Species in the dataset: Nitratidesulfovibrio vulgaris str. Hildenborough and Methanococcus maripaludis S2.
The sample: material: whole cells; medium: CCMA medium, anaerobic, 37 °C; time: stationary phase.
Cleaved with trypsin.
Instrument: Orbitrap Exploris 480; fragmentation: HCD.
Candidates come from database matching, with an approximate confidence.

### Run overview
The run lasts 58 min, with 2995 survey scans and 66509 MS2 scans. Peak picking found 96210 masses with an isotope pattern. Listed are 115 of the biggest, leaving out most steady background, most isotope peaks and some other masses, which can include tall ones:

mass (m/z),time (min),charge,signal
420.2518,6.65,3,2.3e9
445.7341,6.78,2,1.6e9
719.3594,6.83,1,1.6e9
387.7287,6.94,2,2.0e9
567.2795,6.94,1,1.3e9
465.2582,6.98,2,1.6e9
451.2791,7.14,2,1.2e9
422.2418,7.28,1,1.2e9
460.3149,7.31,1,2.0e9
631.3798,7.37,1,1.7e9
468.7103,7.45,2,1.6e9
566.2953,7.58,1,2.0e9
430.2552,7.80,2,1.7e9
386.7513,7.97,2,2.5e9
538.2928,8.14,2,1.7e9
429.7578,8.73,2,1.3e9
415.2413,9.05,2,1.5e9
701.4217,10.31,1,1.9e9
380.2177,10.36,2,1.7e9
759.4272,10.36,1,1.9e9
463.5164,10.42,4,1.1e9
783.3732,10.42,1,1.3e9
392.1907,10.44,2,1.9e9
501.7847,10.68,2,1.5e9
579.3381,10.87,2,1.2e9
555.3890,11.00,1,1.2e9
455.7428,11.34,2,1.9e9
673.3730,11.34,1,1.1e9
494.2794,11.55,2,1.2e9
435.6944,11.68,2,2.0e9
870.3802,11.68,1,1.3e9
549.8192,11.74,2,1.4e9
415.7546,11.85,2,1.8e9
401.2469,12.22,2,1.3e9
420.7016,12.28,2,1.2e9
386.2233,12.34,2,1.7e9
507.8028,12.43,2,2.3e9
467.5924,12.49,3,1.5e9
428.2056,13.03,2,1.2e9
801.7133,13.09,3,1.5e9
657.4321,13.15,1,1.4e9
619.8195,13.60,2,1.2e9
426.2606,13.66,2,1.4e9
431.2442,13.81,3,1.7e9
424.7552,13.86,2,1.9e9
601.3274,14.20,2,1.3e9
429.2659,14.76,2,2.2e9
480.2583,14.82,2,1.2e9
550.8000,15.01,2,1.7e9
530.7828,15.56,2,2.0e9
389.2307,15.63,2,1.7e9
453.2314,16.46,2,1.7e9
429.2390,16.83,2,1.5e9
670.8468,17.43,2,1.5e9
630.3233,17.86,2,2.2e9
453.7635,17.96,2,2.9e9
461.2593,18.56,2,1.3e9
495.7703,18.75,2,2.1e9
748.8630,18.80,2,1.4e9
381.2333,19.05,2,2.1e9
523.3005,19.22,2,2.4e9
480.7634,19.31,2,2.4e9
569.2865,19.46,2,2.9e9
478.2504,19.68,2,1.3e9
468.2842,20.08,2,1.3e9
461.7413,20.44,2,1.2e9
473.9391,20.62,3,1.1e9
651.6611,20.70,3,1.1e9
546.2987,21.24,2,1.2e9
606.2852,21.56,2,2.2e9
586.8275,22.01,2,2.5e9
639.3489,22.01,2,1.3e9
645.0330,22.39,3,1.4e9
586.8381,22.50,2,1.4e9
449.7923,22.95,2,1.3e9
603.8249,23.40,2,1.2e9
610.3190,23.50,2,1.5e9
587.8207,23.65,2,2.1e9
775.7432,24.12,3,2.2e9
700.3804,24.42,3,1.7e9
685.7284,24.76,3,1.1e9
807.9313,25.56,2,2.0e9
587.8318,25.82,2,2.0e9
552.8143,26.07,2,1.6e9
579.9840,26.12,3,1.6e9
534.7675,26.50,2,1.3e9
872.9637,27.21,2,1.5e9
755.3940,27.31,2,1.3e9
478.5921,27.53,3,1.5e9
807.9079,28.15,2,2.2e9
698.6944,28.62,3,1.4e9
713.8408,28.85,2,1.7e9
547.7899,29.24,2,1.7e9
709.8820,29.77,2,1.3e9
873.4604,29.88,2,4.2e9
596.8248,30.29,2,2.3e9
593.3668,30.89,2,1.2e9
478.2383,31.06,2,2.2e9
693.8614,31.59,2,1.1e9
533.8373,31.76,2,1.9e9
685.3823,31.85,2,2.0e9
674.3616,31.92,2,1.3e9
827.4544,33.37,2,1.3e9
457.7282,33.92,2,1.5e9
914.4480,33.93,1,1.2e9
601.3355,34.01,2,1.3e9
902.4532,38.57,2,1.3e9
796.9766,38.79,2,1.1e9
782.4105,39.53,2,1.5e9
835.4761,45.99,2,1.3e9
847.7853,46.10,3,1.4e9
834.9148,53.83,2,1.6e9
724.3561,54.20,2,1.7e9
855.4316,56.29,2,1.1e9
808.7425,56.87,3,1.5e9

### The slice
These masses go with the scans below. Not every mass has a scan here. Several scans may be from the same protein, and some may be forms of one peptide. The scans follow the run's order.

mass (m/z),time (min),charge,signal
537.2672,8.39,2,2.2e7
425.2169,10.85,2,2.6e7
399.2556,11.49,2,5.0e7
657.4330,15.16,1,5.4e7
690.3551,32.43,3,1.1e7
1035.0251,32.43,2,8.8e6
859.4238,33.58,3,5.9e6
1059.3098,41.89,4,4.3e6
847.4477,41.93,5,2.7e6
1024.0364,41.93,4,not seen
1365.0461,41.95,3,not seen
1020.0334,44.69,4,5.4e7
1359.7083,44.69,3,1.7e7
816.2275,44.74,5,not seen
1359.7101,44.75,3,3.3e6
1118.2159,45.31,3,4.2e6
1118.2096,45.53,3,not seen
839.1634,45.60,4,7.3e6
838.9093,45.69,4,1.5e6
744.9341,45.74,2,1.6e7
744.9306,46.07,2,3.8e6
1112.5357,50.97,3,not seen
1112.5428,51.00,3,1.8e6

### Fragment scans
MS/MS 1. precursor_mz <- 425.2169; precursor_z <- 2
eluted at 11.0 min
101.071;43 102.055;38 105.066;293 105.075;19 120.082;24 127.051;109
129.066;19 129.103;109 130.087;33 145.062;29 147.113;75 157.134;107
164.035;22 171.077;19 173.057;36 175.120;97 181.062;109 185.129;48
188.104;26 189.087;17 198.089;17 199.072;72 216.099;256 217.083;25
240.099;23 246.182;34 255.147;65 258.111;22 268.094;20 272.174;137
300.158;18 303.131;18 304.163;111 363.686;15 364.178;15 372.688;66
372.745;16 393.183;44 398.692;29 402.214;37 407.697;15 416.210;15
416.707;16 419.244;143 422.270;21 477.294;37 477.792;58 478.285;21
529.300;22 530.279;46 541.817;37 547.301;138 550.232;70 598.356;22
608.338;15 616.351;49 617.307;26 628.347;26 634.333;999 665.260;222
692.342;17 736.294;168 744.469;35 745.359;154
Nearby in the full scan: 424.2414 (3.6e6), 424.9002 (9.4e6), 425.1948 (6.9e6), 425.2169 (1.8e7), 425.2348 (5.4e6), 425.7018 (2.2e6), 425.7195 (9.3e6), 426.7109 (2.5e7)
Top candidate: SQSQFPR 0.99
Source protein: Aminotransferase (DVU_0891, Q72DN8, Nitratidesulfovibrio vulgaris)
Fragment matches:
m/z 101.071: immonium Q
m/z 120.082: immonium F
m/z 175.120: y1
m/z 188.104: a2
m/z 198.089: b2-H2O
m/z 199.072: b2-NH3
m/z 216.099: b2
m/z 255.147: y2-NH3
m/z 272.174: y2
m/z 303.131: b3
m/z 402.214: y3-NH3
m/z 416.210: precursor-H2O++
m/z 416.707: precursor-NH3++
m/z 419.244: y3
m/z 530.279: y4-NH3
m/z 547.301: y4
m/z 617.307: y5-NH3
m/z 634.333: y5
m/z 745.359: y6-NH3
Further peaks fit a co-eluting peptide: LADMDER [z=2] - b2 185.129, b3 300.158, y2 304.163, y4 550.232, y5 665.260, y6 736.294

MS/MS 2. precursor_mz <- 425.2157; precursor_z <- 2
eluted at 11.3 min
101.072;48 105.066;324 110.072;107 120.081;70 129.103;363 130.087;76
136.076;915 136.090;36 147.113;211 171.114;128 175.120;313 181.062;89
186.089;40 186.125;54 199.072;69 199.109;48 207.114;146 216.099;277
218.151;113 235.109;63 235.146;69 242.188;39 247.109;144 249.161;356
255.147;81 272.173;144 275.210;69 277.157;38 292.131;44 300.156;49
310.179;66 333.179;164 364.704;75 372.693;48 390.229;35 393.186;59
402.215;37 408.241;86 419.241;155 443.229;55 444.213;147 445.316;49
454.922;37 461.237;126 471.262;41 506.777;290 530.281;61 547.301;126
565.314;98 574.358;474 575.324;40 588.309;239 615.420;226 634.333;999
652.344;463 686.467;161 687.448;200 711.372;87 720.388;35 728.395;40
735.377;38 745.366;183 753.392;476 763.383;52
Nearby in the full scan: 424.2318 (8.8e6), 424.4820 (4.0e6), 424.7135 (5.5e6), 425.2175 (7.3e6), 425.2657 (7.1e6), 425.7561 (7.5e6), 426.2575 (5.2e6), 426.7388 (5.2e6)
The same precursor as scan 1 and at about the same time. Shared peaks include that scan's b2, y1, y2, y3, y4 and y5.
Top candidate: SQSQFPR 0.99
Source protein: Aminotransferase (DVU_0891, Q72DN8, Nitratidesulfovibrio vulgaris)
Fragment matches:
m/z 101.072: immonium Q
m/z 120.081: immonium F
m/z 175.120: y1
m/z 199.072: b2-NH3
m/z 216.099: b2
m/z 255.147: y2-NH3
m/z 272.173: y2
m/z 372.693: y6-H2O++
m/z 402.215: y3-NH3
m/z 419.241: y3
m/z 547.301: y4
m/z 634.333: y5
m/z 745.366: y6-NH3
Further peaks fit a co-eluting peptide: YAGLIGKK [z=2] - y1 147.113, b2 235.109, y2 275.210, b3 292.131, y4 445.316, b6 575.324, y6 615.420

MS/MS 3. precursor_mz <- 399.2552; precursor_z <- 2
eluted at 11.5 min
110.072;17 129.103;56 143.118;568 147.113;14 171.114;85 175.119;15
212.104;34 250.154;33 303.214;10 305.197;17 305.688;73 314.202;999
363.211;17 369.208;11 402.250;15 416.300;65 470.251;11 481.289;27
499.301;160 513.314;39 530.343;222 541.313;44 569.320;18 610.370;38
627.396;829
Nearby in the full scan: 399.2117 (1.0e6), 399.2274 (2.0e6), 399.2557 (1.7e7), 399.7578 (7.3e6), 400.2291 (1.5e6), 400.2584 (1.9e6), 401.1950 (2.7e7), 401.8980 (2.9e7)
Top candidate: GIPNLRK 0.95
Source protein: Aminotransferase (DVU_0891, Q72DN8, Nitratidesulfovibrio vulgaris)
Fragment matches:
m/z 129.103: y1-H2O
m/z 143.118: a2
m/z 147.113: y1
m/z 171.114: b2
m/z 212.104: internal PN
m/z 250.154: b3-H2O
m/z 303.214: y2
m/z 305.688: y5-NH3++
m/z 314.202: y5++
m/z 416.300: y3
m/z 481.289: internal PNLR
m/z 513.314: y4-NH3
m/z 530.343: y4
m/z 610.370: y5-NH3
m/z 627.396: y5

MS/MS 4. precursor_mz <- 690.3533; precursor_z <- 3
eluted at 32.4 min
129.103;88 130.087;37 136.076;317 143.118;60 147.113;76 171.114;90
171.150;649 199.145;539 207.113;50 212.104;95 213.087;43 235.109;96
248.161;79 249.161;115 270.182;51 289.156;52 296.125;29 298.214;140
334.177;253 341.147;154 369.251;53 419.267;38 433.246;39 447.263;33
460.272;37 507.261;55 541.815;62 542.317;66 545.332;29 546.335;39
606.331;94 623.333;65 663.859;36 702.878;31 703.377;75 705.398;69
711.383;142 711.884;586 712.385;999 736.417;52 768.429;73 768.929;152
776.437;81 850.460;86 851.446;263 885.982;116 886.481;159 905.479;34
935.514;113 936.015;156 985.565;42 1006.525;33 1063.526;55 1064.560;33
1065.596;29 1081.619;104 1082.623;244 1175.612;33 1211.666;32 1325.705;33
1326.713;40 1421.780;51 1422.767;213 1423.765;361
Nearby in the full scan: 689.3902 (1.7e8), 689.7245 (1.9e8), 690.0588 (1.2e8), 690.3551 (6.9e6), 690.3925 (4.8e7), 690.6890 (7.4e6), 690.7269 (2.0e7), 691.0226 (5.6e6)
Top candidate: RFGVYLDPDTEAVVTMGAK 0.99
Source protein: Aminotransferase (DVU_0891, Q72DN8, Nitratidesulfovibrio vulgaris)
Fragment matches:
m/z 129.103: y1-H2O
m/z 130.087: y1-NH3
m/z 136.076: immonium Y
m/z 147.113: y1
m/z 460.272: b4
m/z 507.261: y5
m/z 606.331: y6
m/z 623.333: b5
m/z 705.398: y7
m/z 736.417: b6
m/z 776.437: y8
m/z 851.446: b7
m/z 905.479: y9
m/z 1006.525: y10
m/z 1063.526: b9
Further peaks fit a co-eluting peptide: VVVAYIPNEPPRWPSLTK [z=3] - b2 199.145, y2 248.161, b3 298.214, b4 369.251, y5 545.332, y9 1081.619

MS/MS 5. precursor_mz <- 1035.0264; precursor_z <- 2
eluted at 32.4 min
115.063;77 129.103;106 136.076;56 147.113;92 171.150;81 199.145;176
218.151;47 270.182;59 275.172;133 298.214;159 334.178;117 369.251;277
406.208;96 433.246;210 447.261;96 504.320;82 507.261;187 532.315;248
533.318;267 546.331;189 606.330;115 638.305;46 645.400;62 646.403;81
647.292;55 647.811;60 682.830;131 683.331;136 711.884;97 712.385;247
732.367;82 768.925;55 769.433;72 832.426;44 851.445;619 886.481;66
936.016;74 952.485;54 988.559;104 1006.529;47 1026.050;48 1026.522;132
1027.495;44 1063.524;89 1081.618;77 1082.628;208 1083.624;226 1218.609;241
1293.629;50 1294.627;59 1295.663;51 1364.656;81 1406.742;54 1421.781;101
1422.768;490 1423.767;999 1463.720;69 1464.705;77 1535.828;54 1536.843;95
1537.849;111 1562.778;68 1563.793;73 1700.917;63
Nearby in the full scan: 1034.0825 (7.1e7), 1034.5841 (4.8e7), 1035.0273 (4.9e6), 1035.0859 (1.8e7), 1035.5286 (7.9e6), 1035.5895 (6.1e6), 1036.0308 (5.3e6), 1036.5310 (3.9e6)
Same neutral mass as scan 4, in a different charge state and at about the same time. The peaks in common include scan 4's b7, b9, y1, y5, y6 and y10.
Top candidate: RFGVYLDPDTEAVVTMGAK 0.99
Source protein: Aminotransferase (DVU_0891, Q72DN8, Nitratidesulfovibrio vulgaris)
Fragment matches:
m/z 129.103: y1-H2O
m/z 136.076: immonium Y
m/z 147.113: y1
m/z 218.151: y2
m/z 270.182: internal AVV
m/z 275.172: y3
m/z 433.246: internal GVYL
m/z 507.261: y5
m/z 606.330: y6
m/z 638.305: b11-H2O++
m/z 682.830: b12++
m/z 683.331: b12++ iso1
m/z 732.367: b13++
m/z 832.426: b15++
m/z 851.445: b7
m/z 1006.529: y10
m/z 1026.522: precursor-NH3++
m/z 1063.524: b9
m/z 1218.609: y12
m/z 1364.656: b12
m/z 1463.720: b13
m/z 1562.778: b14
m/z 1563.793: b14 iso1
Further peaks fit a co-eluting peptide: VVVAYIPNEPPRWPSLTK [z=2] - b2 199.145, b3 298.214, b4 369.251, b5 532.315, b6 645.400, y9 1081.618

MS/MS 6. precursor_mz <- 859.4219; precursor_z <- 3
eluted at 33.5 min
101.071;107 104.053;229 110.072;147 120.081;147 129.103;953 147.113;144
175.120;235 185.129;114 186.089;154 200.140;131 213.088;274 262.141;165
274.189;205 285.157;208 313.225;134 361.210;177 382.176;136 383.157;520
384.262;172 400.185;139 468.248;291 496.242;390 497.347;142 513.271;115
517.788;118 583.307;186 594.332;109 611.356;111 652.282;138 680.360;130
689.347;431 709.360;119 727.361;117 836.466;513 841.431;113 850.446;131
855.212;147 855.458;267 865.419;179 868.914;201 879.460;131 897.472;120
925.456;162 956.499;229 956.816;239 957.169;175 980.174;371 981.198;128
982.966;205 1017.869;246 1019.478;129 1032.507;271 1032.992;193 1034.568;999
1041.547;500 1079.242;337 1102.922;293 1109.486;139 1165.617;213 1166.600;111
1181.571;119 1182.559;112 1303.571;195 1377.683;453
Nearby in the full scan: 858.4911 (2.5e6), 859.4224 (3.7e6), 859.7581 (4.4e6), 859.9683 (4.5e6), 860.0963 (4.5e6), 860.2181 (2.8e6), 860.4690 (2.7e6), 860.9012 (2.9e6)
Top candidate: QGVDIVDLGMGNPDMPTPQHIVDK 0.99
Source protein: Aminotransferase (DVU_0891, Q72DN8, Nitratidesulfovibrio vulgaris)
Fragment matches:
m/z 101.071: a1
m/z 104.053: immonium M
m/z 110.072: immonium H
m/z 129.103: y1-H2O
m/z 147.113: y1
m/z 186.089: b2
m/z 213.088: internal PD
m/z 262.141: y2
m/z 285.157: b3
m/z 361.210: y3
m/z 382.176: b4-H2O
m/z 383.157: b4-NH3
m/z 400.185: b4
m/z 496.242: b5-NH3
m/z 513.271: b5
m/z 517.788: y9++
m/z 583.307: y10++
m/z 594.332: b6-H2O
m/z 611.356: y5
m/z 689.347: y12++
m/z 709.360: b7-H2O
m/z 727.361: b7
m/z 836.466: y7
m/z 868.914: y16++
m/z 879.460: b9-H2O
m/z 897.472: b9
m/z 925.456: y17++
m/z 982.966: y18++
m/z 1032.507: y19++
m/z 1034.568: y9
m/z 1165.617: y10
m/z 1181.571: b12-H2O
m/z 1182.559: b12-NH3
m/z 1377.683: y12
Further peaks fit a co-eluting peptide: KAIALALEMLRPGDALLVAGKGHEDYQQVGDR [z=4] - y1 175.120, b2 200.140, b3 313.225, b4 384.262, b5 497.347, y7 865.419, y9 1109.486, y11 1303.571

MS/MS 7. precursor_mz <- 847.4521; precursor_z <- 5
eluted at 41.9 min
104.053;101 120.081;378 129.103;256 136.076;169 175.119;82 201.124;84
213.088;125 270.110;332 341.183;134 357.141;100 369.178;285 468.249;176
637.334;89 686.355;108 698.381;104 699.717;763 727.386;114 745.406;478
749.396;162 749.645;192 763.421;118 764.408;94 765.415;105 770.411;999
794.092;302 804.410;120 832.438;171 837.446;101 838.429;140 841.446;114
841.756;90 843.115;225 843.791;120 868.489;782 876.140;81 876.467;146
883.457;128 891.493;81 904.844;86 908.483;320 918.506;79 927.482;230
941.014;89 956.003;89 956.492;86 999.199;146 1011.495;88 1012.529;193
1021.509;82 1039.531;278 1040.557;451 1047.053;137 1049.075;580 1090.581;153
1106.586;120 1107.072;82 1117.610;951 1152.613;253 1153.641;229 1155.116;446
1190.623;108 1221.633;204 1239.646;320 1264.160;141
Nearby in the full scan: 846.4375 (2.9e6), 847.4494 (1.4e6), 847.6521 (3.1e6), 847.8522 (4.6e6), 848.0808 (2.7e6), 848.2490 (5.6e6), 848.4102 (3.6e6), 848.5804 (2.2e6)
Top candidate: EGLSHLSLAMLSPGDVVFAPDPTYPIHTYAPVIAGADVRR 0.90
Source protein: Aminotransferase (DVU_0891, Q72DN8, Nitratidesulfovibrio vulgaris)
Fragment matches:
m/z 104.053: immonium M
m/z 120.081: immonium F
m/z 136.076: immonium Y
m/z 175.119: y1
m/z 201.124: internal LS
m/z 213.088: internal PD
m/z 270.110: internal PGD
m/z 357.141: internal SPGD
m/z 369.178: b4-H2O
m/z 468.249: internal PGDVV
m/z 637.334: b6
m/z 699.717: y19+++
m/z 727.386: y7-NH3
m/z 763.421: y14++
m/z 770.411: y21+++
m/z 794.092: y22+++
m/z 804.410: b16++
m/z 837.446: b8
m/z 843.115: y23+++
m/z 868.489: y16++
m/z 876.140: y24+++
m/z 876.467: y24+++ iso1
m/z 908.483: b9
m/z 927.482: b18++
m/z 941.014: y17-H2O++
m/z 1021.509: b10-H2O
m/z 1039.531: b10
m/z 1040.557: y19-NH3++
m/z 1049.075: y19++
m/z 1106.586: y20++
m/z 1152.613: b11
m/z 1155.116: y21++
m/z 1190.623: y22++
m/z 1221.633: b12-H2O
m/z 1239.646: b12
m/z 1264.160: y23++

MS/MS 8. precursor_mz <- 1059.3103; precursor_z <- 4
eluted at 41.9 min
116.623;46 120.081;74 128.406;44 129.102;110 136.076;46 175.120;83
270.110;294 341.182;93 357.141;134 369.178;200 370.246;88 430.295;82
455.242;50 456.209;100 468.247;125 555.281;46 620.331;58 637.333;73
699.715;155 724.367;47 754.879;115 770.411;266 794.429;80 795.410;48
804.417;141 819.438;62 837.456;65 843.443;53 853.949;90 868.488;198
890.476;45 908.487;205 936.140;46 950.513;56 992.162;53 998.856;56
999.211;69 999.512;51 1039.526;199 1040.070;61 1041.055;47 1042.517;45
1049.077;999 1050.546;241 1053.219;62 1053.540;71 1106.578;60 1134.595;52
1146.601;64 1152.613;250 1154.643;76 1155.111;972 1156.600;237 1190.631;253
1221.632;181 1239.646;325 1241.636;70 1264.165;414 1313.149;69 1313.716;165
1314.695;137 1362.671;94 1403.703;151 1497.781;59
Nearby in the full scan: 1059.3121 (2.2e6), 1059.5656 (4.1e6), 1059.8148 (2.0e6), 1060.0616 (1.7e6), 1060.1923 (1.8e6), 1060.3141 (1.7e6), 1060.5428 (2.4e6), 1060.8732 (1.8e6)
Top candidate: EGLSHLSLAMLSPGDVVFAPDPTYPIHTYAPVIAGADVRR selected as M+1 0.90
Source protein: Aminotransferase (DVU_0891, Q72DN8, Nitratidesulfovibrio vulgaris)
Fragment matches:
m/z 120.081: immonium F
m/z 136.076: immonium Y
m/z 175.120: y1
m/z 270.110: internal PGD
m/z 357.141: internal SPGD
m/z 369.178: b4-H2O
m/z 430.295: y3
m/z 468.247: internal PGDVV
m/z 620.331: b12++
m/z 637.333: b6
m/z 699.715: y19+++
m/z 724.367: b7
m/z 754.879: b15++
m/z 770.411: y21+++
m/z 795.410: b16-H2O++
m/z 804.417: b16++
m/z 819.438: b8-H2O
m/z 837.456: b8
m/z 853.949: b17++
m/z 868.488: y16++
m/z 890.476: b9-H2O
m/z 908.487: b9
m/z 998.856: y28+++
m/z 1039.526: b10
m/z 1040.070: y19-H2O++
m/z 1049.077: y19++
m/z 1106.578: y20++
m/z 1134.595: b11-H2O
m/z 1146.601: y21-NH3++
m/z 1152.613: b11
m/z 1155.111: y21++
m/z 1190.631: y22++
m/z 1221.632: b12-H2O
m/z 1239.646: b12
m/z 1264.165: y23++
m/z 1497.781: y28++

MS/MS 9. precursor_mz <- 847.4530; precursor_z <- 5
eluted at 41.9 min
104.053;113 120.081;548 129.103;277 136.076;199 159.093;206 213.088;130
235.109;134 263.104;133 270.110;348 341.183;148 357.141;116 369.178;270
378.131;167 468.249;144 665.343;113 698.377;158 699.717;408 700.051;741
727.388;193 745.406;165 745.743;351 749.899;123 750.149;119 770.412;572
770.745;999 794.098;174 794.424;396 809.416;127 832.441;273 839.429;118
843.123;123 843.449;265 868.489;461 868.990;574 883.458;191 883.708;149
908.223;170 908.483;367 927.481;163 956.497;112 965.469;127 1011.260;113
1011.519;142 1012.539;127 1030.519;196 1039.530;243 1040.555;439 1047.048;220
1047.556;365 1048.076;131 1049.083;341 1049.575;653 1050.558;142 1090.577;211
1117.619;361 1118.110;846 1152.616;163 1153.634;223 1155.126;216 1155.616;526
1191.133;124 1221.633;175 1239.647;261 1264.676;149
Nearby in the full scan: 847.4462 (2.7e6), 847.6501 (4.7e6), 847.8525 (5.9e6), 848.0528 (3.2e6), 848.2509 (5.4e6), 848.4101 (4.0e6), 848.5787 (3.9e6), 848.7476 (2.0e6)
The same precursor as scan 7 and at about the same time. Shared peaks include scan 7's b11, b12, b18++, y16++, y19++, y19+++, y21+++ and y22+++.
Top candidate: EGLSHLSLAMLSPGDVVFAPDPTYPIHTYAPVIAGADVRR 0.90
Source protein: Aminotransferase (DVU_0891, Q72DN8, Nitratidesulfovibrio vulgaris)
Fragment matches:
m/z 104.053: immonium M
m/z 120.081: immonium F
m/z 136.076: immonium Y
m/z 270.110: internal PGD
m/z 357.141: internal SPGD
m/z 369.178: b4-H2O
m/z 468.249: internal PGDVV
m/z 699.717: y19+++
m/z 700.051: y19+++ iso1
m/z 727.388: y7-NH3
m/z 770.412: y21+++
m/z 770.745: y21+++ iso1
m/z 794.098: y22+++
m/z 868.489: y16++
m/z 868.990: y16++ iso1
m/z 908.483: b9
m/z 927.481: b18++
m/z 1011.519: b20++
m/z 1039.530: b10
m/z 1040.555: y19-NH3++
m/z 1049.083: y19++
m/z 1152.616: b11
m/z 1221.633: b12-H2O
m/z 1239.647: b12

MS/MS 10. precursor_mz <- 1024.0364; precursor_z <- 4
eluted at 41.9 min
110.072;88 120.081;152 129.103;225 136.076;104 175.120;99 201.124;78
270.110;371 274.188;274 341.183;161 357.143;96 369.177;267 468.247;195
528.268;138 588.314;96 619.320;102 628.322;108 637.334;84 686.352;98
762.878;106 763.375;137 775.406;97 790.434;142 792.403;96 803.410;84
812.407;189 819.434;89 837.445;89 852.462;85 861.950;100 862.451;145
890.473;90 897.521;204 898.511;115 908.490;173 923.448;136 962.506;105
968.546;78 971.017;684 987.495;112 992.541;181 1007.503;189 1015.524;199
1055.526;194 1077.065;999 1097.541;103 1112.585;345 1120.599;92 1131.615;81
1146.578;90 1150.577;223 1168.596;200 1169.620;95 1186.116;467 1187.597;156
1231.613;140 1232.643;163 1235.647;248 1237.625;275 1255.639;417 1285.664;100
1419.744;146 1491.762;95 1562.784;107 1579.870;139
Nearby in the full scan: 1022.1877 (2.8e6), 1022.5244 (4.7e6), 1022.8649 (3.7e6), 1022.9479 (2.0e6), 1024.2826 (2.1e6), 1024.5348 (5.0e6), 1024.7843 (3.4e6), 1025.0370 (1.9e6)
Against scan 7, this peptide measures about 140.11 Da lighter. The peaks in common include scan 7's b6, b8, b9 and y1.
Top candidate: EGLSHLSLAM[Oxidation]LSPGDVVFAPDPTYPIHTYAPVIAGADVR 0.99
Source protein: Aminotransferase (DVU_0891, Q72DN8, Nitratidesulfovibrio vulgaris)
Fragment matches:
m/z 110.072: immonium H
m/z 120.081: immonium F
m/z 136.076: immonium Y
m/z 175.120: y1
m/z 201.124: internal LS
m/z 270.110: internal PGD
m/z 274.188: y2
m/z 357.143: internal SPGD
m/z 369.177: b4-H2O
m/z 468.247: internal PGDVV
m/z 528.268: b10++
m/z 588.314: y6
m/z 619.320: b6-H2O
m/z 628.322: b12++
m/z 637.334: b6
m/z 762.878: b15++
m/z 763.375: b15++ iso1
m/z 790.434: y15++
m/z 803.410: b16-H2O++
m/z 812.407: b16++
m/z 819.434: b8-H2O
m/z 837.445: b8
m/z 861.950: b17++
m/z 862.451: b17++ iso1
m/z 890.473: b9-H2O
m/z 897.521: y9
m/z 908.490: b9
m/z 962.506: y18-NH3++
m/z 968.546: y10
m/z 971.017: y18++
m/z 1055.526: b10
m/z 1077.065: y20++
m/z 1112.585: y21++
m/z 1131.615: y11
m/z 1150.577: b11-H2O
m/z 1168.596: b11
m/z 1186.116: y22++
m/z 1232.643: y12
m/z 1235.647: y23++
m/z 1237.625: b12-H2O
m/z 1255.639: b12
m/z 1419.744: y27++
m/z 1579.870: y15

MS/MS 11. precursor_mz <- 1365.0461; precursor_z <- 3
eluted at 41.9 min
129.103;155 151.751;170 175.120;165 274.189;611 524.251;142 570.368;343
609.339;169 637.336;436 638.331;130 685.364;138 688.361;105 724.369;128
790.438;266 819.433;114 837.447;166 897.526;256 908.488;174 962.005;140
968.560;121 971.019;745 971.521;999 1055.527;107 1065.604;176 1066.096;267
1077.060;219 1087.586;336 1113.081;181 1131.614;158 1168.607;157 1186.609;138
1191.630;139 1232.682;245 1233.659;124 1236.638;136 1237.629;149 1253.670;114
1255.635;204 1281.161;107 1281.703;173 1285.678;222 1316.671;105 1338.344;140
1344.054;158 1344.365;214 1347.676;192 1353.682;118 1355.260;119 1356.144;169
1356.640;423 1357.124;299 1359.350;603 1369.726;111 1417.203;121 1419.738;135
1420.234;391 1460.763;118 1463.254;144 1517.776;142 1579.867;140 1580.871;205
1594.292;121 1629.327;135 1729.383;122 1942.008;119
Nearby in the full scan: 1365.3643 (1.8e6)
Same neutral mass as scan 10, at another charge and at about the same time. Shared peaks include scan 10's y9, y10, y11, y15, y15++, y18++, y20++ and y27++.
Top candidate: EGLSHLSLAM[Oxidation]LSPGDVVFAPDPTYPIHTYAPVIAGADVR 0.90
Source protein: Aminotransferase (DVU_0891, Q72DN8, Nitratidesulfovibrio vulgaris)
Fragment matches:
m/z 175.120: y1
m/z 274.189: y2
m/z 524.251: b5
m/z 609.339: a6
m/z 637.336: b6
m/z 685.364: y13++
m/z 724.369: b7
m/z 790.438: y15++
m/z 819.433: b8-H2O
m/z 837.447: b8
m/z 897.526: y9
m/z 908.488: b9
m/z 962.005: b19-H2O++
m/z 968.560: y10
m/z 971.019: y18++
m/z 971.521: y18++ iso1
m/z 1055.527: b10
m/z 1077.060: y20++
m/z 1131.614: y11
m/z 1168.607: b11
m/z 1232.682: y12
m/z 1237.629: b12-H2O
m/z 1255.635: b12
m/z 1353.682: b26-H2O++
m/z 1359.350: precursor-NH3+++
m/z 1369.726: y13
m/z 1419.738: y27++
m/z 1420.234: y27++ iso1
m/z 1463.254: y28++
m/z 1579.867: y15
m/z 1580.871: y15 iso1

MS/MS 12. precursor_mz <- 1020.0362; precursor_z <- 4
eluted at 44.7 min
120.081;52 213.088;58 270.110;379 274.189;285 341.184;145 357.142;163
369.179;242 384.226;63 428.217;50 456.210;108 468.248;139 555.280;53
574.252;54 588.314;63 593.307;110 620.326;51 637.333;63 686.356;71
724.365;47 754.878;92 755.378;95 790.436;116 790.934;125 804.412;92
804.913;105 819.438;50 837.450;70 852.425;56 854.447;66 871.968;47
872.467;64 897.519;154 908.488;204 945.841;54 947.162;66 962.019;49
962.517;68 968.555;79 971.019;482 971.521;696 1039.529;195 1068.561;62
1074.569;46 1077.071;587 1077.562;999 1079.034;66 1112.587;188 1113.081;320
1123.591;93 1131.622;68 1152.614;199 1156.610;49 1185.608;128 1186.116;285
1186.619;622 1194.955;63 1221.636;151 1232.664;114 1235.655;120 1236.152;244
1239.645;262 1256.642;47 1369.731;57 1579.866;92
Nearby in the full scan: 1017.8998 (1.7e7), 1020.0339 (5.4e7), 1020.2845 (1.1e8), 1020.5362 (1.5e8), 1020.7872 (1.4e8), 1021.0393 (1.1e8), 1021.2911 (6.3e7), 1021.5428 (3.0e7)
Compared with scan 11, the neutral mass is about 16.00 Da lighter. Recurring here: scan 11's y9, y10, y11, y12, y13, y15, y15++ and y18++. Moved by the same mass: that scan's b10 to 1039.529, b11 to 1152.614, b12 to 1239.645.
Top candidate: EGLSHLSLAMLSPGDVVFAPDPTYPIHTYAPVIAGADVR 0.99
Source protein: Aminotransferase (DVU_0891, Q72DN8, Nitratidesulfovibrio vulgaris)
Fragment matches:
m/z 120.081: immonium F
m/z 213.088: internal PD
m/z 270.110: internal PGD
m/z 274.189: y2
m/z 357.142: internal SPGD
m/z 369.179: b4-H2O
m/z 468.248: internal PGDVV
m/z 574.252: internal PDPTY
m/z 588.314: y6
m/z 620.326: b12++
m/z 637.333: b6
m/z 724.365: b7
m/z 754.878: b15++
m/z 755.378: b15++ iso1
m/z 790.436: y15++
m/z 790.934: y15++ iso1
m/z 804.412: b16++
m/z 804.913: b16++ iso1
m/z 819.438: b8-H2O
m/z 837.450: b8
m/z 871.968: y16++
m/z 872.467: y16++ iso1
m/z 897.519: y9
m/z 908.488: b9
m/z 962.019: y18-H2O++
m/z 962.517: y18-H2O++ iso1
m/z 968.555: y10
m/z 971.019: y18++
m/z 971.521: y18++ iso1
m/z 1039.529: b10
m/z 1112.587: y21++
m/z 1113.081: y21++ iso1
m/z 1131.622: y11
m/z 1152.614: b11
m/z 1186.116: y22++
m/z 1186.619: y22++ iso1
m/z 1221.636: b12-H2O
m/z 1232.664: y12
m/z 1235.655: y23++
m/z 1236.152: y23++ iso1
m/z 1239.645: b12
m/z 1369.731: y13
m/z 1579.866: y15

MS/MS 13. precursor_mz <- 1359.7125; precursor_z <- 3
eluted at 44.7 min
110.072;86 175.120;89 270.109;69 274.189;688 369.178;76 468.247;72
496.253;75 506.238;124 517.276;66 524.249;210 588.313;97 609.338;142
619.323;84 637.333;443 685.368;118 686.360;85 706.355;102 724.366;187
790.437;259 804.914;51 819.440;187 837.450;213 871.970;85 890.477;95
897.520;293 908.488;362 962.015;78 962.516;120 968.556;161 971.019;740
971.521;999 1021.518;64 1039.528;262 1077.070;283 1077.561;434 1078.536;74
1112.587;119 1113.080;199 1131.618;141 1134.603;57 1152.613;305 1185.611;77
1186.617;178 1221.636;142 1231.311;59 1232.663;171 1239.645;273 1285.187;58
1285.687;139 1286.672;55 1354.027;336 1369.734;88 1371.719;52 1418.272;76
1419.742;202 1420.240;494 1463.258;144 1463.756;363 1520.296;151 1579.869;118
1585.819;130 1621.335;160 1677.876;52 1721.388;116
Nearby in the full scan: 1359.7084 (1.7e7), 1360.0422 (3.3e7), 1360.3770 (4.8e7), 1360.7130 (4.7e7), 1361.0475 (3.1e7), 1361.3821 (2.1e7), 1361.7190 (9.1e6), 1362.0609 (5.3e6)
Same neutral mass as scan 12, in a different charge state and at about the same time. Shared peaks include scan 12's y11, y12, y13, y15, y15++, y16++, y18++ and y21++.
Top candidate: EGLSHLSLAMLSPGDVVFAPDPTYPIHTYAPVIAGADVR 0.99
Source protein: Aminotransferase (DVU_0891, Q72DN8, Nitratidesulfovibrio vulgaris)
Fragment matches:
m/z 110.072: immonium H
m/z 175.120: y1
m/z 270.109: internal PGD
m/z 274.189: y2
m/z 369.178: b4-H2O
m/z 468.247: internal PGDVV
m/z 496.253: a5
m/z 506.238: b5-H2O
m/z 517.276: y5
m/z 524.249: b5
m/z 588.313: y6
m/z 609.338: a6
m/z 619.323: b6-H2O
m/z 637.333: b6
m/z 685.368: y13++
m/z 706.355: b7-H2O
m/z 724.366: b7
m/z 790.437: y15++
m/z 819.440: b8-H2O
m/z 837.450: b8
m/z 871.970: y16++
m/z 890.477: b9-H2O
m/z 897.520: y9
m/z 908.488: b9
m/z 962.015: y18-H2O++
m/z 962.516: y18-H2O++ iso1
m/z 968.556: y10
m/z 971.019: y18++
m/z 971.521: y18++ iso1
m/z 1021.518: b10-H2O
m/z 1039.528: b10
m/z 1077.070: y20++
m/z 1112.587: y21++
m/z 1113.080: y21++ iso1
m/z 1131.618: y11
m/z 1134.603: b11-H2O
m/z 1152.613: b11
m/z 1221.636: b12-H2O
m/z 1232.663: y12
m/z 1239.645: b12
m/z 1285.187: y24++
m/z 1285.687: y24++ iso1
m/z 1354.027: precursor-NH3+++
m/z 1369.734: y13
m/z 1419.742: y27++
m/z 1420.240: y27++ iso1
m/z 1463.258: y28++
m/z 1463.756: y28++ iso1
m/z 1579.869: y15

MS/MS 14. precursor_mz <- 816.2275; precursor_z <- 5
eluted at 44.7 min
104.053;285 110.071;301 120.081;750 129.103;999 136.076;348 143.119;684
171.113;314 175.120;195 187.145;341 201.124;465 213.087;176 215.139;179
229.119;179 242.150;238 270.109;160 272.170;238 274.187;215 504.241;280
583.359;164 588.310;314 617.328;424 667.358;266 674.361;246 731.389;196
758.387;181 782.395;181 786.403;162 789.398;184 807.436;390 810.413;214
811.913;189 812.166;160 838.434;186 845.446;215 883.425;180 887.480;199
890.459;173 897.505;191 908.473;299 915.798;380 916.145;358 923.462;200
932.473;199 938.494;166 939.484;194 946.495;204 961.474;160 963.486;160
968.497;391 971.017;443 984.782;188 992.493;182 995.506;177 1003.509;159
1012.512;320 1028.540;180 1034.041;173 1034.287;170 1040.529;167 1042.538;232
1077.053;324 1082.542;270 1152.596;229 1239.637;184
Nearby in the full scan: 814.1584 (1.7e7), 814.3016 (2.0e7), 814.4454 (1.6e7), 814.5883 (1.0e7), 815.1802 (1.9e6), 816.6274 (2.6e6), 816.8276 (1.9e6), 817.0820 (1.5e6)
Same neutral mass as scan 13, at another charge and at about the same time. The peaks in common include scan 13's b11, b12, y1, y2, y6, y9, y18++ and y20++.
Top candidate: EGLSHLSLAMLSPGDVVFAPDPTYPIHTYAPVIAGADVR 0.90
Source protein: Aminotransferase (DVU_0891, Q72DN8, Nitratidesulfovibrio vulgaris)
Fragment matches:
m/z 104.053: immonium M
m/z 110.071: immonium H
m/z 120.081: immonium F
m/z 136.076: immonium Y
m/z 175.120: y1
m/z 242.150: internal IAG
m/z 270.109: internal PGD
m/z 274.187: y2
m/z 588.310: y6
m/z 890.459: b9-H2O
m/z 897.505: y9
m/z 908.473: b9
m/z 971.017: y18++
m/z 1028.540: y19++
m/z 1077.053: y20++
m/z 1152.596: b11
m/z 1239.637: b12

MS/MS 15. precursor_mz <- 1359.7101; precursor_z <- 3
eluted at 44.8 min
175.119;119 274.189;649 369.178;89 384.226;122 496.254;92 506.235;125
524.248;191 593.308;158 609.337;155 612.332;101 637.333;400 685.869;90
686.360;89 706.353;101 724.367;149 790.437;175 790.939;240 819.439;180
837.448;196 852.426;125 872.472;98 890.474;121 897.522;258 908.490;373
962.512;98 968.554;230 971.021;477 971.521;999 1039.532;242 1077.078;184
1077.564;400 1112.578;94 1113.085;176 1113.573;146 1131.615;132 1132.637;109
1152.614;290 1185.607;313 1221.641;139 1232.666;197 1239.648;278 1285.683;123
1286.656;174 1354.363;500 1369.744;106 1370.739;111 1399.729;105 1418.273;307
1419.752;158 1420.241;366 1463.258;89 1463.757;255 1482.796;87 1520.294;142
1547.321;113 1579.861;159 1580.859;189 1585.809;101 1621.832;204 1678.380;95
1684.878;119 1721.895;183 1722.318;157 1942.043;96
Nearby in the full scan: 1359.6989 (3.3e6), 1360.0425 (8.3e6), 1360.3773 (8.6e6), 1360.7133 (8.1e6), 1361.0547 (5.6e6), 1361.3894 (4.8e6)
The same precursor as scan 13 and at about the same time. Shared peaks include scan 13's y12, y13, y15, y15++, y18++, y21++, y27++ and y28++.
Top candidate: EGLSHLSLAMLSPGDVVFAPDPTYPIHTYAPVIAGADVR 0.99
Source protein: Aminotransferase (DVU_0891, Q72DN8, Nitratidesulfovibrio vulgaris)
Fragment matches:
m/z 175.119: y1
m/z 274.189: y2
m/z 369.178: b4-H2O
m/z 496.254: a5
m/z 506.235: b5-H2O
m/z 524.248: b5
m/z 609.337: a6
m/z 637.333: b6
m/z 706.353: b7-H2O
m/z 724.367: b7
m/z 790.437: y15++
m/z 790.939: y15++ iso1
m/z 819.439: b8-H2O
m/z 837.448: b8
m/z 890.474: b9-H2O
m/z 897.522: y9
m/z 908.490: b9
m/z 962.512: y18-NH3++
m/z 968.554: y10
m/z 971.021: y18++
m/z 971.521: y18++ iso1
m/z 1039.532: b10
m/z 1112.578: y21++
m/z 1113.085: y21++ iso1
m/z 1131.615: y11
m/z 1152.614: b11
m/z 1221.641: b12-H2O
m/z 1232.666: y12
m/z 1239.648: b12
m/z 1369.744: y13
m/z 1370.739: y13 iso1
m/z 1419.752: y27++
m/z 1463.258: y28++
m/z 1463.757: y28++ iso1
m/z 1482.796: y14
m/z 1579.861: y15
m/z 1580.859: y15 iso1

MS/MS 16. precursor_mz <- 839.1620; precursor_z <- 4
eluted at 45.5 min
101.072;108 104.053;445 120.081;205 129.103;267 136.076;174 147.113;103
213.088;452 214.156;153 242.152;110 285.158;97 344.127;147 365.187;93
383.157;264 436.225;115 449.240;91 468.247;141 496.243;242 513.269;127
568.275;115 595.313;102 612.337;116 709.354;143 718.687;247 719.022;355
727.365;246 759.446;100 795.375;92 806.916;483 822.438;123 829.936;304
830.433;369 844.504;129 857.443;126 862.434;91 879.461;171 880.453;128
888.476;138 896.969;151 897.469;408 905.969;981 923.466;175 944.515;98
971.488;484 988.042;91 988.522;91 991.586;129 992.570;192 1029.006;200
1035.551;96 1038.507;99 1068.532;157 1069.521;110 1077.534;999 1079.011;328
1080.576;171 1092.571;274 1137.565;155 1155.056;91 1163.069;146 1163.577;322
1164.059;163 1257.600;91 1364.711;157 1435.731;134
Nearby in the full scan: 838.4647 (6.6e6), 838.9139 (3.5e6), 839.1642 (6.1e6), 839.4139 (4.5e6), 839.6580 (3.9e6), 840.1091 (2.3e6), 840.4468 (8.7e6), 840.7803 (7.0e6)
Top candidate: QGVDIVDLGMGNPDMPTPQHIVDKMVEASMK selected as M+1 0.95
Source protein: Aminotransferase (DVU_0891, Q72DN8, Nitratidesulfovibrio vulgaris)
Fragment matches:
m/z 101.072: a1
m/z 104.053: immonium M
m/z 129.103: y1-H2O
m/z 147.113: y1
m/z 213.088: internal PD
m/z 285.158: b3
m/z 344.127: internal PDM
m/z 365.187: y3
m/z 383.157: b4-NH3
m/z 436.225: y4
m/z 496.243: b5-NH3
m/z 513.269: b5
m/z 595.313: b6-NH3
m/z 612.337: b6
m/z 709.354: b7-H2O
m/z 718.687: y19+++
m/z 719.022: y19+++ iso1
m/z 727.365: b7
m/z 795.375: y7
m/z 806.916: y14++
m/z 822.438: b8-H2O
m/z 857.443: y15++
m/z 879.461: b9-H2O
m/z 880.453: b9-NH3
m/z 896.969: y16-H2O++
m/z 897.469: b9
m/z 905.969: y16++
m/z 923.466: y8
m/z 971.488: y17++
m/z 1029.006: y18++
m/z 1038.507: y9
m/z 1068.532: y19-H2O++
m/z 1069.521: b30+++
m/z 1077.534: y19++
m/z 1137.565: y10
m/z 1163.069: y21++
m/z 1163.577: y21++ iso1

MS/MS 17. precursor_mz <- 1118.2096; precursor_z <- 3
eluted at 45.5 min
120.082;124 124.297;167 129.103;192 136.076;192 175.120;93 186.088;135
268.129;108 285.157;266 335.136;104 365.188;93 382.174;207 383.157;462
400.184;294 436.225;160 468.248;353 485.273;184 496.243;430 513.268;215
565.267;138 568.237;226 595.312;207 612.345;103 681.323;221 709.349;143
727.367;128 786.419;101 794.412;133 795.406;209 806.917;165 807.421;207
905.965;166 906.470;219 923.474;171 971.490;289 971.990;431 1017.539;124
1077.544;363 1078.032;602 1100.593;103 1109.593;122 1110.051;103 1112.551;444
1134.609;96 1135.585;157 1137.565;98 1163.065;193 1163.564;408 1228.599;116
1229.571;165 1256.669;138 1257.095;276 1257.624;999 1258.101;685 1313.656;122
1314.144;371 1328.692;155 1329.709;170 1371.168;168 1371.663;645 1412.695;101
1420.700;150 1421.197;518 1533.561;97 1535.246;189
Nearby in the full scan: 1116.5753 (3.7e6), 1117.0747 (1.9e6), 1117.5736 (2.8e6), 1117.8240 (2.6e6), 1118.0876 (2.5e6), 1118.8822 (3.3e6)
Compared with scan 6, this peptide measures about 776.36 Da heavier. Shared peaks include that scan's b2, b3, b4, b5 and b7. Shifted by that mass, divided by the ion's charge: scan 6's y1 to 923.474 (y8 here), y3 to 1137.565 (y10 here), y9++ to 905.965 (y16++ here), y10++ to 971.490 (y17++ here), y12++ to 1077.544 (y19++ here).
Top candidate: QGVDIVDLGMGNPDMPTPQHIVDKMVEASMK 0.99
Source protein: Aminotransferase (DVU_0891, Q72DN8, Nitratidesulfovibrio vulgaris)
Fragment matches:
m/z 129.103: y1-H2O
m/z 186.088: b2
m/z 268.129: b3-NH3
m/z 285.157: b3
m/z 365.188: y3
m/z 382.174: b4-H2O
m/z 383.157: b4-NH3
m/z 400.184: b4
m/z 436.225: y4
m/z 485.273: a5
m/z 496.243: b5-NH3
m/z 513.268: b5
m/z 565.267: y5
m/z 595.312: b6-NH3
m/z 612.345: b6
m/z 709.349: b7-H2O
m/z 727.367: b7
m/z 806.917: y14++
m/z 807.421: y14++ iso1
m/z 905.965: y16++
m/z 906.470: y16++ iso1
m/z 923.474: y8
m/z 971.490: y17++
m/z 971.990: y17++ iso1
m/z 1077.544: y19++
m/z 1112.551: precursor-NH3+++
m/z 1137.565: y10
m/z 1163.065: y21++
m/z 1163.564: y21++ iso1
m/z 1228.599: y22++
m/z 1257.095: y23++
m/z 1371.168: y25++
m/z 1420.700: y26++

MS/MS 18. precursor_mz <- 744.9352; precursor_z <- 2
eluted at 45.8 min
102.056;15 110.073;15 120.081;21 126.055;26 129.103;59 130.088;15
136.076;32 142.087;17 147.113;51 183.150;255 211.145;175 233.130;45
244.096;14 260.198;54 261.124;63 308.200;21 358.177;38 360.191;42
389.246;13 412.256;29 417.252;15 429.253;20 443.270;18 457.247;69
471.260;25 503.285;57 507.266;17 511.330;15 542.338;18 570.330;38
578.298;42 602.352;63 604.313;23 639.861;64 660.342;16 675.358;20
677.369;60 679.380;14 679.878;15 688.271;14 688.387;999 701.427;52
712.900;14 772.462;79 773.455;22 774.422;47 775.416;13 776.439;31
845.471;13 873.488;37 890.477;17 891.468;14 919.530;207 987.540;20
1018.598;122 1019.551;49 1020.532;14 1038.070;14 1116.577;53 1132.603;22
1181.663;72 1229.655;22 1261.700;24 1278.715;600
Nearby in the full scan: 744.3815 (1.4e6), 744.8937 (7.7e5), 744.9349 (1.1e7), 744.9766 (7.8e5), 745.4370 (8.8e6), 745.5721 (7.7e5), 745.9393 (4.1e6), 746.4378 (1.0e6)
Top candidate: LPPYVFAVVNELK 0.99
Source protein: Aminotransferase (DVU_0891, Q72DN8, Nitratidesulfovibrio vulgaris)
Fragment matches:
m/z 102.056: immonium E
m/z 120.081: immonium F
m/z 129.103: y1-H2O
m/z 130.088: y1-NH3
m/z 136.076: immonium Y
m/z 147.113: y1
m/z 183.150: a2
m/z 211.145: b2
m/z 233.130: internal PY-CO
m/z 244.096: internal NE
m/z 260.198: y2
m/z 261.124: internal PY
m/z 308.200: b3
m/z 358.177: internal PPY
m/z 360.191: internal PYV
m/z 417.252: internal VFAV
m/z 443.270: a4
m/z 457.247: internal PPYV
m/z 471.260: b4
m/z 503.285: y4
m/z 507.266: internal PYVF
m/z 542.338: a5
m/z 570.330: b5
m/z 578.298: internal PYVFA
m/z 602.352: y5
m/z 604.313: internal PPYVF
m/z 639.861: y11++
m/z 677.369: internal PYVFAV
m/z 679.380: y12-H2O++
m/z 679.878: y12-NH3++
m/z 688.387: y12++
m/z 701.427: y6
m/z 772.462: y7
m/z 919.530: y8
m/z 1018.598: y9
m/z 1181.663: y10
m/z 1229.655: b11
m/z 1261.700: y11-NH3
m/z 1278.715: y11

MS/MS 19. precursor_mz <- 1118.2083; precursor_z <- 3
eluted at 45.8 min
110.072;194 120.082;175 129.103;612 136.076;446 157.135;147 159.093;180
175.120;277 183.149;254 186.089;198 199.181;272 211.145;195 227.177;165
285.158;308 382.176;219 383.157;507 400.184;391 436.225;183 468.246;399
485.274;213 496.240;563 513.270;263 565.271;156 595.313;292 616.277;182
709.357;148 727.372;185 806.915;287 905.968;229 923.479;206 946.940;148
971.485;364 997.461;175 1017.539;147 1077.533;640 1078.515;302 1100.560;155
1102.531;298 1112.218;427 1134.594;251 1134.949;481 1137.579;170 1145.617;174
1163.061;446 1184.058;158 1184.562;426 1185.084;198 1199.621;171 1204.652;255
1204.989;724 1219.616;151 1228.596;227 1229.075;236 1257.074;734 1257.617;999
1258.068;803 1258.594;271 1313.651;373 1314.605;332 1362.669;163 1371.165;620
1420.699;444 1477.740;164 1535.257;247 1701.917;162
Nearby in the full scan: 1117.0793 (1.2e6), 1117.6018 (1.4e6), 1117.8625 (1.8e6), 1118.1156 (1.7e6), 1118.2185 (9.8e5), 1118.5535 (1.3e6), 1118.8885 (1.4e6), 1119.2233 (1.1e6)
The same precursor as scan 17 and at about the same time. Shared peaks include that scan's y16++, y17++, y19++, y21++, y22++, y23++, y25++ and y26++.
Top candidate: QGVDIVDLGMGNPDMPTPQHIVDKMVEASMK 0.99
Source protein: Aminotransferase (DVU_0891, Q72DN8, Nitratidesulfovibrio vulgaris)
Fragment matches:
m/z 110.072: immonium H
m/z 129.103: y1-H2O
m/z 186.089: b2
m/z 285.158: b3
m/z 382.176: b4-H2O
m/z 383.157: b4-NH3
m/z 400.184: b4
m/z 436.225: y4
m/z 485.274: a5
m/z 496.240: b5-NH3
m/z 513.270: b5
m/z 565.271: y5
m/z 595.313: b6-NH3
m/z 709.357: b7-H2O
m/z 727.372: b7
m/z 806.915: y14++
m/z 905.968: y16++
m/z 923.479: y8
m/z 971.485: y17++
m/z 1077.533: y19++
m/z 1112.218: precursor-H2O+++
m/z 1137.579: y10
m/z 1163.061: y21++
m/z 1228.596: y22++
m/z 1257.074: y23++
m/z 1313.651: y24++
m/z 1371.165: y25++
m/z 1420.699: y26++

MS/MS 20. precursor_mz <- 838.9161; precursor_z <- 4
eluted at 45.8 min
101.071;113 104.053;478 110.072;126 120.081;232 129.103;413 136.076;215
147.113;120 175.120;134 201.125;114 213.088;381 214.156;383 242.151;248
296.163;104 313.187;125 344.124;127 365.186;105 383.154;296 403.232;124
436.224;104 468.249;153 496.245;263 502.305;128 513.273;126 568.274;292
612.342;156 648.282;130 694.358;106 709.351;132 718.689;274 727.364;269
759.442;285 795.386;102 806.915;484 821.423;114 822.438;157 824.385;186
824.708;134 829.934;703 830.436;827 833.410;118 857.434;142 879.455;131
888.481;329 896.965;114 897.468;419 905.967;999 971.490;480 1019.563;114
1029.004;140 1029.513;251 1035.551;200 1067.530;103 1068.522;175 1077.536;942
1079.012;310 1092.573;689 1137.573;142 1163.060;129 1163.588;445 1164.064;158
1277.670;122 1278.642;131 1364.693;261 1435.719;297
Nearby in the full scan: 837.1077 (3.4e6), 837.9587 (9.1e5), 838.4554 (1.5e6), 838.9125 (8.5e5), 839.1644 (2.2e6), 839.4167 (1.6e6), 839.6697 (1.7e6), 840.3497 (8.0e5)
The same neutral mass as scan 17, in a different charge state and at about the same time. The peaks in common include that scan's y3, y4, y10, y14++, y16++, y17++, y19++ and y21++.
Top candidate: QGVDIVDLGMGNPDMPTPQHIVDKMVEASMK 0.99
Source protein: Aminotransferase (DVU_0891, Q72DN8, Nitratidesulfovibrio vulgaris)
Fragment matches:
m/z 101.071: a1
m/z 104.053: immonium M
m/z 110.072: immonium H
m/z 129.103: y1-H2O
m/z 147.113: y1
m/z 213.088: internal PD
m/z 296.163: internal PTP
m/z 365.186: y3
m/z 383.154: b4-NH3
m/z 436.224: y4
m/z 496.245: b5-NH3
m/z 513.273: b5
m/z 612.342: b6
m/z 694.358: y12++
m/z 709.351: b7-H2O
m/z 718.689: y19+++
m/z 727.364: b7
m/z 795.386: y7
m/z 806.915: y14++
m/z 822.438: b8-H2O
m/z 857.434: y15++
m/z 879.455: b9-H2O
m/z 896.965: y16-H2O++
m/z 897.468: b9
m/z 905.967: y16++
m/z 971.490: y17++
m/z 1029.004: y18++
m/z 1029.513: y18++ iso1
m/z 1067.530: b11-H2O
m/z 1068.522: b11-NH3
m/z 1077.536: y19++
m/z 1137.573: y10
m/z 1163.060: y21++
Further peaks fit a co-eluting peptide: QIASNAGFEGSIVVER [z=2] - y1 175.120, b2 242.151, b3 313.187, y3 403.232, y7 759.442, y8 888.481, y9 1035.551, y10 1092.573, y13 1364.693, y14 1435.719

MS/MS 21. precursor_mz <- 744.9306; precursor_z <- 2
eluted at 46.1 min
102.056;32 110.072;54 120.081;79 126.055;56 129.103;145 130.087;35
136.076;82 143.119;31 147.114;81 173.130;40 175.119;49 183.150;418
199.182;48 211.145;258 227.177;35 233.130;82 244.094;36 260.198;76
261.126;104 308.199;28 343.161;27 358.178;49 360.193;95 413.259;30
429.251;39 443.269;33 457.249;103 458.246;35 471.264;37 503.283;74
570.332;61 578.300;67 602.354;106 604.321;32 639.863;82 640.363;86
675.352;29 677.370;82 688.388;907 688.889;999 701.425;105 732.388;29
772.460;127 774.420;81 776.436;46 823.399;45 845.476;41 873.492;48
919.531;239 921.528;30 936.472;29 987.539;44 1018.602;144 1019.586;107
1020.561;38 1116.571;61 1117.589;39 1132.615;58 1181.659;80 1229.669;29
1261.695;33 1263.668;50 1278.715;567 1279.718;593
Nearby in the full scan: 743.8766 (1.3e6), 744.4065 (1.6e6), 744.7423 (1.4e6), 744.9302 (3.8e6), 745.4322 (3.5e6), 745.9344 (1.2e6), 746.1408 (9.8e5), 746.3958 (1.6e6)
The same precursor as scan 18 and at about the same time. Recurring here: that scan's y6, y7, y8, y9, y10, y11, y11++ and y12++.
Top candidate: LPPYVFAVVNELK 0.99
Source protein: Aminotransferase (DVU_0891, Q72DN8, Nitratidesulfovibrio vulgaris)
Fragment matches:
m/z 102.056: immonium E
m/z 120.081: immonium F
m/z 129.103: y1-H2O
m/z 130.087: y1-NH3
m/z 136.076: immonium Y
m/z 147.114: y1
m/z 183.150: a2
m/z 211.145: b2
m/z 233.130: internal PY-CO
m/z 244.094: internal NE
m/z 260.198: y2
m/z 261.126: internal PY
m/z 308.199: b3
m/z 343.161: internal VNE
m/z 358.178: internal PPY
m/z 360.193: internal PYV
m/z 443.269: a4
m/z 457.249: internal PPYV
m/z 471.264: b4
m/z 503.283: y4
m/z 570.332: b5
m/z 578.300: internal PYVFA
m/z 602.354: y5
m/z 639.863: y11++
m/z 640.363: y11++ iso1
m/z 675.352: internal PPYVFA
m/z 677.370: internal PYVFAV
m/z 688.388: y12++
m/z 688.889: y12++ iso1
m/z 701.425: y6
m/z 772.460: y7
m/z 919.531: y8
m/z 1018.602: y9
m/z 1181.659: y10
m/z 1229.669: b11
m/z 1261.695: y11-NH3
m/z 1278.715: y11
m/z 1279.718: y11 iso1

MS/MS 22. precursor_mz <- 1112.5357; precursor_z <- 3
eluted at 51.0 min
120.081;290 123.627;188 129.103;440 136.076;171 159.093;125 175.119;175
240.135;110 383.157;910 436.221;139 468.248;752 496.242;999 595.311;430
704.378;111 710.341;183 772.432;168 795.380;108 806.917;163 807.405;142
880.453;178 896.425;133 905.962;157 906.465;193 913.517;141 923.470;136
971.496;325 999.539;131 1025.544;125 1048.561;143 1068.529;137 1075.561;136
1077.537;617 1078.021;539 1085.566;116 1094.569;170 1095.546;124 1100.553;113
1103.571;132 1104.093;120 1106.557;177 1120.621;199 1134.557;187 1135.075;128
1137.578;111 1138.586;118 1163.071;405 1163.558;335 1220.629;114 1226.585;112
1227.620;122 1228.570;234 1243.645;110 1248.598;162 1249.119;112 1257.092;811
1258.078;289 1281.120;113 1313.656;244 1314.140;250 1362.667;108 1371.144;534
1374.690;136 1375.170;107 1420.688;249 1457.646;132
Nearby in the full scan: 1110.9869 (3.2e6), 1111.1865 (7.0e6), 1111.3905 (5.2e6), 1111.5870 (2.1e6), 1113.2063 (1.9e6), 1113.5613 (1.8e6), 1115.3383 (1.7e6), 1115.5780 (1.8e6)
Against scan 19, the neutral mass is about 17.02 Da lighter. The peaks in common include that scan's y17++, y19++, y21++, y22++, y23++, y24++, y25++ and y26++. Shifted by that mass: scan 19's b4 to 383.157, b5 to 496.242, b7 to 710.341.
Top candidate: [Gln->pyro-Glu]-QGVDIVDLGMGNPDMPTPQHIVDKMVEASMK 0.99
Source protein: Aminotransferase (DVU_0891, Q72DN8, Nitratidesulfovibrio vulgaris)
Fragment matches:
m/z 129.103: y1-H2O
m/z 240.135: a3
m/z 383.157: b4
m/z 436.221: y4
m/z 468.248: a5
m/z 496.242: b5
m/z 595.311: b6
m/z 710.341: b7
m/z 795.380: y7
m/z 806.917: y14++
m/z 880.453: b9
m/z 905.962: y16++
m/z 906.465: y8-NH3
m/z 923.470: y8
m/z 971.496: y17++
m/z 1068.529: y19-H2O++
m/z 1077.537: y19++
m/z 1134.557: y20++
m/z 1137.578: y10
m/z 1138.586: y10 iso1
m/z 1163.071: y21++
m/z 1228.570: y22++
m/z 1248.598: y23-NH3++
m/z 1257.092: y23++
m/z 1313.656: y24++
m/z 1371.144: y25++
m/z 1420.688: y26++

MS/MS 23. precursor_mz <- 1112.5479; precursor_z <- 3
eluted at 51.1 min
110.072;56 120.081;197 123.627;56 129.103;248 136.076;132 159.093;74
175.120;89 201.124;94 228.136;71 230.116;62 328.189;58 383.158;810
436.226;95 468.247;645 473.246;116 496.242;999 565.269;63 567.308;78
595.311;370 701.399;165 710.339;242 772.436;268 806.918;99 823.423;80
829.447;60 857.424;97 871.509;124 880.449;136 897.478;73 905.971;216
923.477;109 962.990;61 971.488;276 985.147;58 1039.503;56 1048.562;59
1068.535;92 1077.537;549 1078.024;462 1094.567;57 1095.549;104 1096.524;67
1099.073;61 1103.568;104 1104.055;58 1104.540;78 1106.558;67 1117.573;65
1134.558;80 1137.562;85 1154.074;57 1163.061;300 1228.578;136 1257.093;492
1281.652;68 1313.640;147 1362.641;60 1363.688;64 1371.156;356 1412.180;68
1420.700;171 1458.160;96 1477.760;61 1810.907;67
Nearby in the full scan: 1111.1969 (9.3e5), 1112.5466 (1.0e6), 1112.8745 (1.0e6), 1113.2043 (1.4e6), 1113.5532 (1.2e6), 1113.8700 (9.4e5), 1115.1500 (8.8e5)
Same precursor as scan 22 and at about the same time. Shared peaks include that scan's y19++, y20++, y21++, y22++, y23++, y24++, y25++ and y26++.
Top candidate: [Gln->pyro-Glu]-QGVDIVDLGMGNPDMPTPQHIVDKMVEASMK 0.90
Source protein: Aminotransferase (DVU_0891, Q72DN8, Nitratidesulfovibrio vulgaris)
Fragment matches:
m/z 110.072: immonium H
m/z 129.103: y1-H2O
m/z 328.189: internal VDI
m/z 383.158: b4
m/z 436.226: y4
m/z 468.247: a5
m/z 496.242: b5
m/z 565.269: y5
m/z 595.311: b6
m/z 710.339: b7
m/z 806.918: y14++
m/z 823.423: b8
m/z 880.449: b9
m/z 905.971: y16++
m/z 923.477: y8
m/z 962.990: y17-NH3++
m/z 971.488: y17++
m/z 1068.535: y19-H2O++
m/z 1077.537: y19++
m/z 1134.558: y20++
m/z 1137.562: y10
m/z 1154.074: y21-H2O++
m/z 1163.061: y21++
m/z 1228.578: y22++
m/z 1257.093: y23++
m/z 1313.640: y24++
m/z 1362.641: y25-NH3++
m/z 1371.156: y25++
m/z 1412.180: y26-NH3++
m/z 1420.700: y26++
m/z 1810.907: y16

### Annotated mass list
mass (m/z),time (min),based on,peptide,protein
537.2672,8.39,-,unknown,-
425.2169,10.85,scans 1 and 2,SQSQFPR,Aminotransferase (Q72DN8)
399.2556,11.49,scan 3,GIPNLRK,Aminotransferase (Q72DN8)
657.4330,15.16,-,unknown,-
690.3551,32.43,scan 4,RFGVYLDPDTEAVVTMGAK,Aminotransferase (Q72DN8)
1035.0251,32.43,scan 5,RFGVYLDPDTEAVVTMGAK,Aminotransferase (Q72DN8)
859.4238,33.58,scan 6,QGVDIVDLGMGNPDMPTPQHIVDK,Aminotransferase (Q72DN8)
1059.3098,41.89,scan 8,EGLSHLSLAMLSPGDVVFAPDPTYPIHTYAPVIAGADVRR selected as M+1,Aminotransferase (Q72DN8)
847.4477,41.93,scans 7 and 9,EGLSHLSLAMLSPGDVVFAPDPTYPIHTYAPVIAGADVRR,Aminotransferase (Q72DN8)
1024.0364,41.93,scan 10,EGLSHLSLAM[Oxidation]LSPGDVVFAPDPTYPIHTYAPVIAGADVR,Aminotransferase (Q72DN8)
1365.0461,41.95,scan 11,EGLSHLSLAM[Oxidation]LSPGDVVFAPDPTYPIHTYAPVIAGADVR,Aminotransferase (Q72DN8)
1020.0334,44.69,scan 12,EGLSHLSLAMLSPGDVVFAPDPTYPIHTYAPVIAGADVR,Aminotransferase (Q72DN8)
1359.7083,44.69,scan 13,EGLSHLSLAMLSPGDVVFAPDPTYPIHTYAPVIAGADVR,Aminotransferase (Q72DN8)
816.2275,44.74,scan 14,EGLSHLSLAMLSPGDVVFAPDPTYPIHTYAPVIAGADVR,Aminotransferase (Q72DN8)
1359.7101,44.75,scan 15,EGLSHLSLAMLSPGDVVFAPDPTYPIHTYAPVIAGADVR,Aminotransferase (Q72DN8)
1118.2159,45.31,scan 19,QGVDIVDLGMGNPDMPTPQHIVDKMVEASMK,Aminotransferase (Q72DN8)
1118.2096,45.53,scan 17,QGVDIVDLGMGNPDMPTPQHIVDKMVEASMK,Aminotransferase (Q72DN8)
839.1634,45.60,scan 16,QGVDIVDLGMGNPDMPTPQHIVDKMVEASMK selected as M+1,Aminotransferase (Q72DN8)
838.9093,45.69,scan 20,QGVDIVDLGMGNPDMPTPQHIVDKMVEASMK,Aminotransferase (Q72DN8)
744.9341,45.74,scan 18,LPPYVFAVVNELK,Aminotransferase (Q72DN8)
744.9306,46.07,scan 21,LPPYVFAVVNELK,Aminotransferase (Q72DN8)
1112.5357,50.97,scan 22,[Gln->pyro-Glu]-QGVDIVDLGMGNPDMPTPQHIVDKMVEASMK,Aminotransferase (Q72DN8)
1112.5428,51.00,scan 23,[Gln->pyro-Glu]-QGVDIVDLGMGNPDMPTPQHIVDKMVEASMK,Aminotransferase (Q72DN8)

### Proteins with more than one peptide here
- Scans 1, 2, 3, 4, 5, 6, 7, 8, 9, 10, 11, 12, 13, 14, 15, 16, 17, 18, 19, 20, 21, 22 and 23: 8 peptides of Aminotransferase (DVU_0891, Q72DN8, Nitratidesulfovibrio vulgaris). These scans cover residues 2-8, 12-24, 30-60, 71-77 and 86-144 of its 397 residues.